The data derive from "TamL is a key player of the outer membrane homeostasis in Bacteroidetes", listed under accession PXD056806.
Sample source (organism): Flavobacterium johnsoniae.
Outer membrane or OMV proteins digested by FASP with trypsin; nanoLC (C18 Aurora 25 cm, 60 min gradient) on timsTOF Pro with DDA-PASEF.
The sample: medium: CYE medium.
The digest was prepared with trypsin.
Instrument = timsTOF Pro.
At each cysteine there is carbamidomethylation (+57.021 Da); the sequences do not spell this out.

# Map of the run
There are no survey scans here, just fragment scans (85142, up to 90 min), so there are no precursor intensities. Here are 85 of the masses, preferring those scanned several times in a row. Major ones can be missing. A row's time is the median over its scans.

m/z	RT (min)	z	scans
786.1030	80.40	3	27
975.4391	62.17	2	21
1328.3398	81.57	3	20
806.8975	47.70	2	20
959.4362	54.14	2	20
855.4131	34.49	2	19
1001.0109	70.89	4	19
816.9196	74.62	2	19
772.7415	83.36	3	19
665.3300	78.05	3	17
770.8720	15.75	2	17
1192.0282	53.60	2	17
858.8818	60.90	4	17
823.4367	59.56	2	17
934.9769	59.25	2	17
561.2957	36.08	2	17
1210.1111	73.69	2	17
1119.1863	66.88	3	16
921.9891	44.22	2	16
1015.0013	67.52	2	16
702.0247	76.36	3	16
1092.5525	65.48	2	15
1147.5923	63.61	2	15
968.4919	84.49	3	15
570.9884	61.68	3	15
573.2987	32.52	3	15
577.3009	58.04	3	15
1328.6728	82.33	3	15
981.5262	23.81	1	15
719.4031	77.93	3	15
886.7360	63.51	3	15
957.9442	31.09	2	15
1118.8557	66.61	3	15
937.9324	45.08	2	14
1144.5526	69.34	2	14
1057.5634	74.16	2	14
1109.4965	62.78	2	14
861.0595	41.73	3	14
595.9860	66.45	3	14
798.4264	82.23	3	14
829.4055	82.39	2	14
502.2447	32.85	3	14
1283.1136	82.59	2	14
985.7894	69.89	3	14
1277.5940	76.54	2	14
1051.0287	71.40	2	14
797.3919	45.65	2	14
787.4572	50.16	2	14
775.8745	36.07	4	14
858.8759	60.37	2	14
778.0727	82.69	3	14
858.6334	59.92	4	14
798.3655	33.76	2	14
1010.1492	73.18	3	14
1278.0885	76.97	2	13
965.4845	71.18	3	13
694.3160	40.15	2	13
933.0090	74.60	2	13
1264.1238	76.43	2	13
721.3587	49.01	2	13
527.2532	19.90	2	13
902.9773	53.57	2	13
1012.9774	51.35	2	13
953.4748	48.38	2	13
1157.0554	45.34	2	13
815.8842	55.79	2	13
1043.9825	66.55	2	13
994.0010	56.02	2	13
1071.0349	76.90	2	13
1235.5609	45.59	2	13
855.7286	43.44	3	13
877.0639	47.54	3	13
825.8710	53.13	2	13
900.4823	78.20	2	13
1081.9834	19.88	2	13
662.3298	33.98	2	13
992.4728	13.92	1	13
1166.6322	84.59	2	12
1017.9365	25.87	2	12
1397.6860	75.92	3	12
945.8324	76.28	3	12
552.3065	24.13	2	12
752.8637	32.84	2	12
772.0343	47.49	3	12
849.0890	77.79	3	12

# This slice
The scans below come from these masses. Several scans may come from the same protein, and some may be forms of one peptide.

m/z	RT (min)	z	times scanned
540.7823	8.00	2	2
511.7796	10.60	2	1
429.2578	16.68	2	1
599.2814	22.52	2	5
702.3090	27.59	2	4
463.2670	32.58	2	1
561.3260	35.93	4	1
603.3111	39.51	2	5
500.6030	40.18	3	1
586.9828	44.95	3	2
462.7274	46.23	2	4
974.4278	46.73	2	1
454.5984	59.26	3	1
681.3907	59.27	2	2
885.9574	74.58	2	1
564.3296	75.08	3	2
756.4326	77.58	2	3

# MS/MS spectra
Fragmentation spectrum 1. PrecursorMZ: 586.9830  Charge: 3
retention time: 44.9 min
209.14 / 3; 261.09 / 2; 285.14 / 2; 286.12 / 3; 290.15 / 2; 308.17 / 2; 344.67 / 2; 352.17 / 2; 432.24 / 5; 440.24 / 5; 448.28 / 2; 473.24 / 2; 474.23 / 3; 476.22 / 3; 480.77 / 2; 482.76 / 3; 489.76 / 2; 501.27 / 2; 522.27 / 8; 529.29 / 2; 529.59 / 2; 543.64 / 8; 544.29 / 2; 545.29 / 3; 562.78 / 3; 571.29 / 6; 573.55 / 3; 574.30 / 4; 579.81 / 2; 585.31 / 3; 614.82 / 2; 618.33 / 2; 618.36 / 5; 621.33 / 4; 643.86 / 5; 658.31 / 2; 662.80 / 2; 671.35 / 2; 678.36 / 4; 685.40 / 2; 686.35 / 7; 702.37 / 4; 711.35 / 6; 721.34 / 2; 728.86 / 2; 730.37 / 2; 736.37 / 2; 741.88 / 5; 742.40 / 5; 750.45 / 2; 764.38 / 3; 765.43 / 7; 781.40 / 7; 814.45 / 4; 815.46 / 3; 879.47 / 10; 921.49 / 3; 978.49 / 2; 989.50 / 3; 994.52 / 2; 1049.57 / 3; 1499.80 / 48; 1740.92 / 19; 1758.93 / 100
Fragment annotation:
int. VHA	308.17
y7++	440.24
b4+	474.23
y8-H2O++	480.77
b10-NH3++	562.78
b10++	571.29
y10-NH3++	585.31
y5+	618.36
b12++	671.35
b13++	728.86
y13-NH3++	741.88
b7-NH3+	764.38
y6+	765.43
b7+	781.40
y14++	814.45
y7+	879.47
b9+	994.52
y9+	1049.57
y13+	1499.80
prec+	1758.93
Peptide matches:
1. MKVDVHAVNFTVDRK 99%
Source protein: Ribosomal subunit interface protein (BKM63_10800, A0A1J7BU74)

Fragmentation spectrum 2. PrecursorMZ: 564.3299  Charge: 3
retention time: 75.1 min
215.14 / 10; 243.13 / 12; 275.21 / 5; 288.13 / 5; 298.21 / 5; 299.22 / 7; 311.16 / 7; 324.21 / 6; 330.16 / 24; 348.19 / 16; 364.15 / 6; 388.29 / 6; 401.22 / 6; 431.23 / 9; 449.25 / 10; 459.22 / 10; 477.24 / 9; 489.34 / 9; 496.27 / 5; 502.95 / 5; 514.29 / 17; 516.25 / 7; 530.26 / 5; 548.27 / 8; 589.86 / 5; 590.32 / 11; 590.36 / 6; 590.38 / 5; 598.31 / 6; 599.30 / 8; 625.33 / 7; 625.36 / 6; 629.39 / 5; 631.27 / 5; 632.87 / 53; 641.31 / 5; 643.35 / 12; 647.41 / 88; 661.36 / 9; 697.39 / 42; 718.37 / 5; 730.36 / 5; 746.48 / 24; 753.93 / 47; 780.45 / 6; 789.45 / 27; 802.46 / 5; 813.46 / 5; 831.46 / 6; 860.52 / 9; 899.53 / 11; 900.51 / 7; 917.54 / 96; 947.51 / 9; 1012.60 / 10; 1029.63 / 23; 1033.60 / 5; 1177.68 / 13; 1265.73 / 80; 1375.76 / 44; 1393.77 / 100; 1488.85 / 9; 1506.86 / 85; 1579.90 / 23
Fragment annotation:
int. TL	215.14
y2+	275.21
b3+	298.21
y6++	324.21
int. LES	330.16
int. SFL	348.19
y3+	388.29
int. LESF	477.24
y4+	489.34
b5-H2O+	496.27
y14+++	502.95
b5+	514.29
y5+	590.38
y6-H2O+	629.39
y12++	632.87
b6-H2O+	643.35
y6+	647.41
b6+	661.36
y13++	697.39
y7+	746.48
y14++	753.93
y15-H2O++	780.45
y15++	789.45
b8-H2O+	813.46
b8+	831.46
y8+	860.52
y9-H2O+	899.53
y9-NH3+	900.51
y9+	917.54
y10-H2O+	1012.60
y11+	1177.68
y13-H2O+	1375.76
y13+	1393.77
y14-H2O+	1488.85
y14+	1506.86
Peptide matches:
1. LALESFLGNVGTTLKK 99%
Source protein: DNA-binding protein HU-beta (SAMN05444388_103121, A0A1M7DUC6)

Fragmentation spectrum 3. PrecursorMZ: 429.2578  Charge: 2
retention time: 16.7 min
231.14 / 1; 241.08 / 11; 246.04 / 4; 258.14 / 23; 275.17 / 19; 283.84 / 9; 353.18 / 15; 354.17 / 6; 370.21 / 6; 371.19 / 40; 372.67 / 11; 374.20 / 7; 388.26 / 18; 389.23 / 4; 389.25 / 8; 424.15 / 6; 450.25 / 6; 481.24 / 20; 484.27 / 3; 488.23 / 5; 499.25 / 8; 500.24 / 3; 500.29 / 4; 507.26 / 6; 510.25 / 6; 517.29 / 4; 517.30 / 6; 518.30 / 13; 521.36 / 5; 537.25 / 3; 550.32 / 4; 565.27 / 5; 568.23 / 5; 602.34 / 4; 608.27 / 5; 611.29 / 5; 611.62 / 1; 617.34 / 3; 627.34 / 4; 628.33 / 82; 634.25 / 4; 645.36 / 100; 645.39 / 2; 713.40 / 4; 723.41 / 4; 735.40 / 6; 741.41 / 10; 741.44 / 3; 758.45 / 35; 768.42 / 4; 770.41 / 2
Fragment annotation:
y2+	275.17
y3+	388.26
y4+	517.30
y5-NH3+	628.33
y5+	645.36
y6-NH3+	741.41
y6+	758.45
Peptide matches:
1. VIQELQK 90%
Source protein: Polyribonucleotide nucleotidyltransferase (pnp, A5FJZ1)

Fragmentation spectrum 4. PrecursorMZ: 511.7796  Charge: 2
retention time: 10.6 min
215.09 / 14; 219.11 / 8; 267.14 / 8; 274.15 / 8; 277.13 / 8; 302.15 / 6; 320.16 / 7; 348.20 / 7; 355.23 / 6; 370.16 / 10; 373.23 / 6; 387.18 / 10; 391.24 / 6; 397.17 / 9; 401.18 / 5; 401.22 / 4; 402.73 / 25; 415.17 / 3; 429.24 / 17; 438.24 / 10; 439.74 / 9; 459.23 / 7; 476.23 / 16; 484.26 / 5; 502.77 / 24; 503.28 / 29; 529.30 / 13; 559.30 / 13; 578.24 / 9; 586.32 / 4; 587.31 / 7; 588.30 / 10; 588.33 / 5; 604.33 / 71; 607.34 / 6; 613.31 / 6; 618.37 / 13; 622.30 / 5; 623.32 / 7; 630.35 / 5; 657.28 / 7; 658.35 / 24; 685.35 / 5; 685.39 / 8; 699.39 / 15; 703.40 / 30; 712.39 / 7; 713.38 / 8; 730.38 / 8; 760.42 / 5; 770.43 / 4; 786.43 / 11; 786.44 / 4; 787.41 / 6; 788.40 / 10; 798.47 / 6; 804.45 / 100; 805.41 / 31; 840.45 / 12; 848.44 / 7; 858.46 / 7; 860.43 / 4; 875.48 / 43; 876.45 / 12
Fragment annotation:
b2+	219.11
b3-H2O+	302.15
b3+	320.16
b4-H2O+	401.22
y7++	402.73
y8-H2O++	429.24
y8++	438.24
y4+	476.23
prec-H2O++	502.77
prec-NH3++	503.28
y5-H2O+	586.32
y5-NH3+	587.31
y5+	604.33
b6-H2O+	658.35
y6-H2O+	685.39
y6+	703.40
y7-H2O+	786.44
b7-H2O+	787.41
b7-NH3+	788.40
y7+	804.45
b7+	805.41
y8-NH3+	858.46
y8+	875.48
b8+	876.45
Peptide matches:
1. FATVKEEAK 99%
Source protein: Polyribonucleotide nucleotidyltransferase (pnp, A5FJZ1)

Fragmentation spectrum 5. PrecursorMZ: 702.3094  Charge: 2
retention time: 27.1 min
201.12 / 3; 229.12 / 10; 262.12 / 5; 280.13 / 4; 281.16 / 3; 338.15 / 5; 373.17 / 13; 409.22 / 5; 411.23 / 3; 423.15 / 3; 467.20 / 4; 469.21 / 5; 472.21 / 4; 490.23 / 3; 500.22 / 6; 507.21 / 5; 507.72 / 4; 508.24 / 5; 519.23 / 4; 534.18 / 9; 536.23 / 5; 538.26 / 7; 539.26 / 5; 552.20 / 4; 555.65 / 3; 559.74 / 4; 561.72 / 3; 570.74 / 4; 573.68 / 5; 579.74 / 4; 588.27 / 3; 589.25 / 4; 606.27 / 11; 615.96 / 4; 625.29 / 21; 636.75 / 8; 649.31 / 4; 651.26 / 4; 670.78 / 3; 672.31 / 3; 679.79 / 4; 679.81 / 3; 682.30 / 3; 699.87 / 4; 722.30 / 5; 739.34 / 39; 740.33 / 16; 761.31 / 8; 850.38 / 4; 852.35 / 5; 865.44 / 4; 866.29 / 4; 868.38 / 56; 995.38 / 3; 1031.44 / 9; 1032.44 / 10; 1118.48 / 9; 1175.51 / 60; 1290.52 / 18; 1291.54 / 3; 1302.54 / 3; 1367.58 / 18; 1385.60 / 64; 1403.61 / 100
Fragment annotation: -
Peptide matches: unknown

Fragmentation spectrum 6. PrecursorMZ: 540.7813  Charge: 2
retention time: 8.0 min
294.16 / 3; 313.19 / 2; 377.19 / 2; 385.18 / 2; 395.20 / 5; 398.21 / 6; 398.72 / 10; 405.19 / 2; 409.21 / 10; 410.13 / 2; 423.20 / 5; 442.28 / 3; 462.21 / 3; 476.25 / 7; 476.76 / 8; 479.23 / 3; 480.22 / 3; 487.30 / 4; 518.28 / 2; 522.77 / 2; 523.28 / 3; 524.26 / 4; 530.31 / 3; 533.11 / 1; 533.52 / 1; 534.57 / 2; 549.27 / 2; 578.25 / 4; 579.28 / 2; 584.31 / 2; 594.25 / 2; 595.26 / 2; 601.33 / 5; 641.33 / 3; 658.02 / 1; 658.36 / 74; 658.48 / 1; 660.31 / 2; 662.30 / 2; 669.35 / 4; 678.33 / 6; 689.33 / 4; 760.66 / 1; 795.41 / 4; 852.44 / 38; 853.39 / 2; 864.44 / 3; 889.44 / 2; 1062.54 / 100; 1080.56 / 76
Fragment annotation:
int. VGH	294.16
a4+	395.20
y7++	398.21
b4-H2O+	405.19
b4+	423.20
b5-H2O+	462.21
y9++	476.25
y9++ 13C	476.76
b5+	480.22
y4+	487.30
y5-NH3+	584.31
b6+	594.25
y5+	601.33
y6-NH3+	641.33
y6+	658.36
b7-H2O+	689.33
y7+	795.41
y8+	852.44
Peptide matches:
1. EVGHGNLAQR 99%
Source protein: Polyribonucleotide nucleotidyltransferase (pnp, A5FJZ1)

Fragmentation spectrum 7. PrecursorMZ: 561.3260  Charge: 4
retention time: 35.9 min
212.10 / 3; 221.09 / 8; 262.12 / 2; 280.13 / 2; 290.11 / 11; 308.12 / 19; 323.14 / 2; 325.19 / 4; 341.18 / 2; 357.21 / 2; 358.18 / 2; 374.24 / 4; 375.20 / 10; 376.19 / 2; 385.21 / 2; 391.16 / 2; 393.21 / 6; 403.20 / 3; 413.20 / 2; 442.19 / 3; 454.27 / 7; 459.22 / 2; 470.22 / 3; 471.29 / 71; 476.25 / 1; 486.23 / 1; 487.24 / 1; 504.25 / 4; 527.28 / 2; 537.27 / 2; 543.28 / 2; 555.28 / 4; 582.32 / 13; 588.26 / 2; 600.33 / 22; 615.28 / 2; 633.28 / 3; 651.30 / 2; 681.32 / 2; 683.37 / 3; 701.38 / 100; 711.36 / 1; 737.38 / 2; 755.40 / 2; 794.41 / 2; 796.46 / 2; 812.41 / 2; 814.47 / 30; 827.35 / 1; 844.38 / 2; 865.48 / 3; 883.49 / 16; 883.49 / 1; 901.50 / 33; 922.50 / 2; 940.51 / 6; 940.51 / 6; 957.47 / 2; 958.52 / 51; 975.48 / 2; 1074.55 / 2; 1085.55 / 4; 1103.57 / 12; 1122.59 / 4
Fragment annotation: -
Peptide matches: unidentified
Several fragments fit a peptide of similar m/z: YGSLTEPNIK, 2+, precursor 561.29. Ions: b2+ 221.09, b3+ 308.12, y3+ 374.24, y4+ 471.29, y5+ 600.33, b6+ 651.30, y6+ 701.38, y7+ 814.47, y8+ 901.50, y9+ 958.52, b9+ 975.48

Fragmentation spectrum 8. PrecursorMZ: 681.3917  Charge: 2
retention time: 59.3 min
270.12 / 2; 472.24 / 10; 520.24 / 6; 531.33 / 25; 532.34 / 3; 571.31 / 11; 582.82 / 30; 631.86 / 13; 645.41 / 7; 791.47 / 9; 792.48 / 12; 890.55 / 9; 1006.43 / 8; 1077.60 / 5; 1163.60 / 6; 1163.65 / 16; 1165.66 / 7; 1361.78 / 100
Fragment annotation:
b5+	472.24
y4+	531.33
b6+	571.31
y11++	631.86
y6+	791.47
y7+	890.55
y10+	1163.65
prec+	1361.78
Peptide matches:
1. VVSADVFLKVER 90%
Source protein: Ribosomal subunit interface protein (BKM63_10800, A0A1J7BU74)

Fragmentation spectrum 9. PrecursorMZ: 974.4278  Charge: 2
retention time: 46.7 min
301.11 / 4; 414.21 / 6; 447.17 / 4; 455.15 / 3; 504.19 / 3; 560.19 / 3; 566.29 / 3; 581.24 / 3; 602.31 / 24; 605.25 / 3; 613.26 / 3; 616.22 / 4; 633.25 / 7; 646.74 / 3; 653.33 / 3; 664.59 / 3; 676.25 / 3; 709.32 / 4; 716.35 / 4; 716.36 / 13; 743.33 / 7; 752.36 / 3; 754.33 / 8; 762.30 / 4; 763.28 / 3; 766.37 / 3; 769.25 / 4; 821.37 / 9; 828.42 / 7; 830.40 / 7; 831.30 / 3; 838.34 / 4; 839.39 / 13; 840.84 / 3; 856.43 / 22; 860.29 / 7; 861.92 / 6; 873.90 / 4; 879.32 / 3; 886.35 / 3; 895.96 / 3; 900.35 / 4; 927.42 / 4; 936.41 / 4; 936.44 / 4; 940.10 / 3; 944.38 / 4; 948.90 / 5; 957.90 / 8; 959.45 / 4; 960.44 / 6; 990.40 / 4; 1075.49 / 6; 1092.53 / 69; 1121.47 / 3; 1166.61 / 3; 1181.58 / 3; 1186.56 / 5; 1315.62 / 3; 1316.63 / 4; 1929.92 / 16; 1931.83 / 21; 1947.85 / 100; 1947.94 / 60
Fragment annotation:
b4+	447.17
y5+	602.31
a5+	605.25
b5-NH3+	616.22
b5+	633.25
y6+	716.36
b6+	762.30
y7+	830.40
b7-NH3+	860.29
y14++	873.90
b8+	990.40
y10+	1186.56
y11+	1315.62
y11+ 13C	1316.63
prec+	1947.85
Peptide matches:
1. SNMNWEDIQNNPETQK 90%
Source protein: Candidate alpha glycosidase Glycoside hydrolase family 13 (Fjoh_1398, A5FK35)

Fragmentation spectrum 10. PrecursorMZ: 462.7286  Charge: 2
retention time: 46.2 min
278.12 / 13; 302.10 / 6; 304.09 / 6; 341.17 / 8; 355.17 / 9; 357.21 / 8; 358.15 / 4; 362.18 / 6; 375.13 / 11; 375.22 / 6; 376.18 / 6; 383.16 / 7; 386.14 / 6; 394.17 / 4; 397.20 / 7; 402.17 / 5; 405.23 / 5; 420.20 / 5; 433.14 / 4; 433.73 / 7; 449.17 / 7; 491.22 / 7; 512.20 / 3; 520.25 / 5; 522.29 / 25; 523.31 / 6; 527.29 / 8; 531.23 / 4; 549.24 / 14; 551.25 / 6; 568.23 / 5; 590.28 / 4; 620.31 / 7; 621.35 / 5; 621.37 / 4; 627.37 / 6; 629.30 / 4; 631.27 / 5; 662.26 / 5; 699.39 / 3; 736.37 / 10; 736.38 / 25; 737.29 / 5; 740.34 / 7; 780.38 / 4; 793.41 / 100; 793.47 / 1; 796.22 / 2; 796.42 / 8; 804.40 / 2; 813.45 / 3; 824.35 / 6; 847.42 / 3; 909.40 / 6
Fragment annotation:
b3+	304.09
y3-H2O+	357.21
y3+	375.22
int. VFE	376.18
y4+	522.29
y5+	621.37
y6+	736.38
y7+	793.41
Peptide matches:
1. MGDVFEVK 99%
Source protein: Polyribonucleotide nucleotidyltransferase (pnp, A5FJZ1)

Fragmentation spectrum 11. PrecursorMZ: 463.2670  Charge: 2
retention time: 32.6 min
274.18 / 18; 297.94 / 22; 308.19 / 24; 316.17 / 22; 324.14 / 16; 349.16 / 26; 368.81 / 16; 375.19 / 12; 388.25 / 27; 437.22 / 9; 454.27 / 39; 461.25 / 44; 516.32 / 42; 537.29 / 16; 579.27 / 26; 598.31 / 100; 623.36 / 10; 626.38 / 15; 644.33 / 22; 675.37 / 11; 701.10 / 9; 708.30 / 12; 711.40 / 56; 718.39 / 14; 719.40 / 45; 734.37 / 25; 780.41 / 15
Fragment annotation:
y3+	461.25
y4+	598.31
y5+	711.40
Peptide matches:
1. TLLHWQK 95%
Source protein: Candidate alpha glycosidase Glycoside hydrolase family 13 (Fjoh_1398, A5FK35)

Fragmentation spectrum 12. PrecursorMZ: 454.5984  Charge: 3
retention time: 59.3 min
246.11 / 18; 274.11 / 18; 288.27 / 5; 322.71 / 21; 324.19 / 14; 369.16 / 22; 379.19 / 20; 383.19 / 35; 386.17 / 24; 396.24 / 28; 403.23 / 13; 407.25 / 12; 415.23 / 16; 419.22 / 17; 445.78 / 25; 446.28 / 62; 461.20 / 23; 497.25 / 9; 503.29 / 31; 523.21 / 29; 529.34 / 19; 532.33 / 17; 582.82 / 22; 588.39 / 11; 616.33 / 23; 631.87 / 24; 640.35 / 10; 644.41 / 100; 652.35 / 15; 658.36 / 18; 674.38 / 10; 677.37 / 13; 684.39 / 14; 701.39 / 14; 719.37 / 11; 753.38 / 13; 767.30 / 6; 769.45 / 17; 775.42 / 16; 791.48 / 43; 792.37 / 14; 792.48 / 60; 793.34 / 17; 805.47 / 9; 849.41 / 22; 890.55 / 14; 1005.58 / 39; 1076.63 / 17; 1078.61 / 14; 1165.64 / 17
The same neutral mass as scan 8, in a different charge state and at about the same time. The peaks in common include scan 8's y6+, y7+ and y11++.
Fragment annotation:
int. SAD	274.11
y5++	322.71
y6++	396.24
y3+	403.23
y7++	445.78
y8++	503.29
y11++	631.87
y5+	644.41
y6+	791.48
y7+	890.55
y8+	1005.58
Peptide matches:
1. VVSADVFLKVER 99%
Source protein: Ribosomal subunit interface protein (BKM63_10800, A0A1J7BU74)

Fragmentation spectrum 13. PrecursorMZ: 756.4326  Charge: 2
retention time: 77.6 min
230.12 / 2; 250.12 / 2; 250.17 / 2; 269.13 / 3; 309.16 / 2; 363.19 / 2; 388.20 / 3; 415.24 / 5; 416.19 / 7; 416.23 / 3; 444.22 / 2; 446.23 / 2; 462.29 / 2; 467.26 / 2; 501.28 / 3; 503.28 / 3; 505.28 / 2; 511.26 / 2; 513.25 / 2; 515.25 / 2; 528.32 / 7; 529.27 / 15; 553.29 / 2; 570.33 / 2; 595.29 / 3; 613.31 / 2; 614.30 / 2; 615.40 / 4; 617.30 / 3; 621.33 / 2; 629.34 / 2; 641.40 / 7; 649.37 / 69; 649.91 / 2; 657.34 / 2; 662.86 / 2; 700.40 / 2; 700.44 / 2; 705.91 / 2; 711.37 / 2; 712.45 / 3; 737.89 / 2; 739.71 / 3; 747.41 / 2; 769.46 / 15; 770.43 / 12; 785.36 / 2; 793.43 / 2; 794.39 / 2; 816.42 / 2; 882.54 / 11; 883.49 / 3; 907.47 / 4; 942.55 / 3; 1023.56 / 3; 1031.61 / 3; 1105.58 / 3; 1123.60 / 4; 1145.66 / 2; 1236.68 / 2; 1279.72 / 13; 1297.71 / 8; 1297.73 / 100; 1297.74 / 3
Fragment annotation:
y5+	415.24
int. PGNF	416.19
y6+	528.32
b6-NH3+	613.31
y7+	641.40
y14++	649.37
y15++	705.91
y8+	712.45
y9+	769.46
y10+	882.54
y14+	1297.73
Peptide matches:
1. TIPGNFIGALIGPGGK 99%
Source protein: Polyribonucleotide nucleotidyltransferase (pnp, A5FJZ1)

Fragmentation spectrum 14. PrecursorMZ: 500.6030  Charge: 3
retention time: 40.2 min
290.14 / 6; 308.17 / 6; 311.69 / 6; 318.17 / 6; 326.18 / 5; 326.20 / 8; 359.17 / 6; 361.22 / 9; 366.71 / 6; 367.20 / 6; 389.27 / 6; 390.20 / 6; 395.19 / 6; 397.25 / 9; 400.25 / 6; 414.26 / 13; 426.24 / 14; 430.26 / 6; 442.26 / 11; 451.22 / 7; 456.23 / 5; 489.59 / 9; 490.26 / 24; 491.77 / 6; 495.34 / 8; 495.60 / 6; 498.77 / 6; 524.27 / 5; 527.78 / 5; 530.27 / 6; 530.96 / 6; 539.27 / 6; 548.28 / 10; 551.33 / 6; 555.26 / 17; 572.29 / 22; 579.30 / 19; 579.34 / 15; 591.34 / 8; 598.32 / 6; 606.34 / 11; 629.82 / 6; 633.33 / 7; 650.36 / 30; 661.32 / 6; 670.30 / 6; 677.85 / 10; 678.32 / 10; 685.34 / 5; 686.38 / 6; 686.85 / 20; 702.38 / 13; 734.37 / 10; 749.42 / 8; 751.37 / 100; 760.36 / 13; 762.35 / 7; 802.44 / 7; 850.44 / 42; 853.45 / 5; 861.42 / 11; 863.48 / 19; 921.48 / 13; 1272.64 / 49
Fragment annotation:
int. VHA	308.17
b7-NH3++	366.71
b4+	442.26
y4+	490.26
y10++	579.30
b6-NH3+	633.33
b6+	650.36
y12-NH3++	677.85
b7+	749.42
y6+	751.37
y7+	850.44
b8+	863.48
y8+	921.48
y11+	1272.64
Peptide matches:
1. KVDVHAVNFTVDR 99%
Source protein: Ribosomal subunit interface protein (BKM63_10800, A0A1J7BU74)

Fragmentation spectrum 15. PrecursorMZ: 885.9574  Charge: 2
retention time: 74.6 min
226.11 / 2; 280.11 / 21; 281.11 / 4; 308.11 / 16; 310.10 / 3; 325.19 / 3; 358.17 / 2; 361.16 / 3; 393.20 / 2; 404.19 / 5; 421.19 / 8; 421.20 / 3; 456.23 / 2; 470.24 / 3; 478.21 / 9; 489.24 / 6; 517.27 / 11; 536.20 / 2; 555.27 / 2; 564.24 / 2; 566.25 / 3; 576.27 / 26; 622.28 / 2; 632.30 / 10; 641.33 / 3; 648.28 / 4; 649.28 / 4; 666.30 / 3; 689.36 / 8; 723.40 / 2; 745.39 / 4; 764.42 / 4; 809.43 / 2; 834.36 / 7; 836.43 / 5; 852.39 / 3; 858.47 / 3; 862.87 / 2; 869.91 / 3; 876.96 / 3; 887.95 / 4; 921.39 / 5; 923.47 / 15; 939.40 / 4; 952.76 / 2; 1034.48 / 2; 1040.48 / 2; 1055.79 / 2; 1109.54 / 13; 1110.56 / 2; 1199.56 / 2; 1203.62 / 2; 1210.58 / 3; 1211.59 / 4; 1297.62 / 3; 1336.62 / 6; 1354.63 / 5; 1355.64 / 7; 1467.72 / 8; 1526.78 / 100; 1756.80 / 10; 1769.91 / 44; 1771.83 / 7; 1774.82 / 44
Fragment annotation:
int. PQV	325.19
y4+	404.19
b4+	470.24
y5+	517.27
y6+	632.30
y7+	745.39
y8+	858.47
prec-H2O++	876.96
y14+	1526.78
Peptide matches:
1. MIPQVSQEIIDLGDGR 90%
Source protein: Polyribonucleotide nucleotidyltransferase (pnp, A5FJZ1)

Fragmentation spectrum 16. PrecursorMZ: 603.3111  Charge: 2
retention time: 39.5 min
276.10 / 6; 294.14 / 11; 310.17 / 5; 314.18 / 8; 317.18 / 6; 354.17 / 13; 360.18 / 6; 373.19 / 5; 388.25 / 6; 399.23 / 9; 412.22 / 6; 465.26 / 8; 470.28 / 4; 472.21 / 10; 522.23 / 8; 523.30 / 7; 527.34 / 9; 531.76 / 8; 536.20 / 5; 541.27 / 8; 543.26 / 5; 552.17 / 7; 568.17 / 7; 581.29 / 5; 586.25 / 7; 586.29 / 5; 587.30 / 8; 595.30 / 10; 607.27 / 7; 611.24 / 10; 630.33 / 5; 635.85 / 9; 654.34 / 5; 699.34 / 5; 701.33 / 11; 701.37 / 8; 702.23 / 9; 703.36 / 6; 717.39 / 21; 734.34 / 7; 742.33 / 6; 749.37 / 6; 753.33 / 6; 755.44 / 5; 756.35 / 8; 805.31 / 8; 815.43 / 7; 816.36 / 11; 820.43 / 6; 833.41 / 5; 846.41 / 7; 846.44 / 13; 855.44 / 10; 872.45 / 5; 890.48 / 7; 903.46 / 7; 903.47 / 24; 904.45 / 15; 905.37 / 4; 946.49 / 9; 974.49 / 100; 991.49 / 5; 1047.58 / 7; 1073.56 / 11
Fragment annotation:
b6-NH3++	294.14
y4+	360.18
y5-NH3+	472.21
b7+	717.39
b8+	846.44
b9+	903.46
a10+	946.49
b10+	974.49
b11+	1073.56
Peptide matches:
1. FKAGAELEGAVN 90%
Source protein: DNA-binding protein HU-beta (SAMN05444388_103121, A0A1M7DUC6)

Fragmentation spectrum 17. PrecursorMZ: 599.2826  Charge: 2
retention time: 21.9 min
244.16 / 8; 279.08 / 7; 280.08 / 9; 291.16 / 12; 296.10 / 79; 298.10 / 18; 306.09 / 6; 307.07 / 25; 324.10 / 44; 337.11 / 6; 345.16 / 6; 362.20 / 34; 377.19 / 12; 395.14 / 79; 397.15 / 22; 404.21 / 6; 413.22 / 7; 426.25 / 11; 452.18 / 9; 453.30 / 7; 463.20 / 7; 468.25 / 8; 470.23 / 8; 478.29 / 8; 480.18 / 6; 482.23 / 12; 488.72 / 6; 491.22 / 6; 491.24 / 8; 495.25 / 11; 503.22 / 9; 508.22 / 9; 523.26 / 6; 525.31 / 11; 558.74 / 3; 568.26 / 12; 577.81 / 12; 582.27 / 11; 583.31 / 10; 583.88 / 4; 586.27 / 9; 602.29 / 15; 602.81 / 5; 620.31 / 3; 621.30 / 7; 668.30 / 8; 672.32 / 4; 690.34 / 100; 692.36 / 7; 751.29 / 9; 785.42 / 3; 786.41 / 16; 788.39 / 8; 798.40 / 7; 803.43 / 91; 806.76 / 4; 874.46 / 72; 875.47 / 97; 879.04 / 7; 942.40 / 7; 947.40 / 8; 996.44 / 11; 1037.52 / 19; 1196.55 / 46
Fragment annotation:
a2+	296.10
b2-H2O+	306.09
b2+	324.10
y4+	362.20
b3+	395.14
y5+	491.24
b4+	508.22
y7-H2O+	672.32
y7+	690.34
y8-H2O+	785.42
y8-NH3+	786.41
y8+	803.43
y9+	874.46
y10+	1037.52
Peptide matches:
1. CYAIAQEASGK 99%
Source protein: Polyribonucleotide nucleotidyltransferase (pnp, A5FJZ1)

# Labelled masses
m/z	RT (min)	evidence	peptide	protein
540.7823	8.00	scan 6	EVGHGNLAQR	pnp
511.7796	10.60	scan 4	FATVKEEAK	pnp
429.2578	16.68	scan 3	VIQELQK	pnp
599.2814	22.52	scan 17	CYAIAQEASGK	pnp
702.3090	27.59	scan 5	not assigned	-
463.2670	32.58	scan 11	TLLHWQK	Candidate alpha glycosidase Glycoside hydrolase family 13 (A5FK35)
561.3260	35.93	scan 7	not assigned	-
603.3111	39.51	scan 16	FKAGAELEGAVN	DNA-binding protein HU-beta (A0A1M7DUC6)
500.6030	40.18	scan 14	KVDVHAVNFTVDR	Ribosomal subunit interface protein (A0A1J7BU74)
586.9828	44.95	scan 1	MKVDVHAVNFTVDRK	Ribosomal subunit interface protein (A0A1J7BU74)
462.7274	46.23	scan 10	MGDVFEVK	pnp
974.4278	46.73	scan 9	SNMNWEDIQNNPETQK	Candidate alpha glycosidase Glycoside hydrolase family 13 (A5FK35)
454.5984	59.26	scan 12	VVSADVFLKVER	Ribosomal subunit interface protein (A0A1J7BU74)
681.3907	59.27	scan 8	VVSADVFLKVER	Ribosomal subunit interface protein (A0A1J7BU74)
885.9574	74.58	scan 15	MIPQVSQEIIDLGDGR	pnp
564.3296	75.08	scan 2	LALESFLGNVGTTLKK	DNA-binding protein HU-beta (A0A1M7DUC6)
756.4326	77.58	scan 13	TIPGNFIGALIGPGGK	pnp

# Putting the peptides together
- Scans 1, 8, 12 and 14: 3 peptides of Ribosomal subunit interface protein (BKM63_10800, A0A1J7BU74). These scans cover residues 1-15 and 34-45 of its 100 residues.
- Scans 2 and 16: 2 peptides of DNA-binding protein HU-beta (SAMN05444388_103121, A0A1M7DUC6). These scans cover residues 23-38 and 79-90 of its 90 residues.
- Scans 3, 4, 6, 10, 13, 15 and 17: 7 peptides of Polyribonucleotide nucleotidyltransferase (pnp, A5FJZ1). These scans cover residues 1-16, 257-267, 274-282, 407-416, 564-586 and 678-685 of its 714 residues.
- Scans 9 and 11: 2 peptides of Candidate alpha glycosidase Glycoside hydrolase family 13 (Fjoh_1398, A5FK35). These scans cover residues 437-459 of its 553 residues.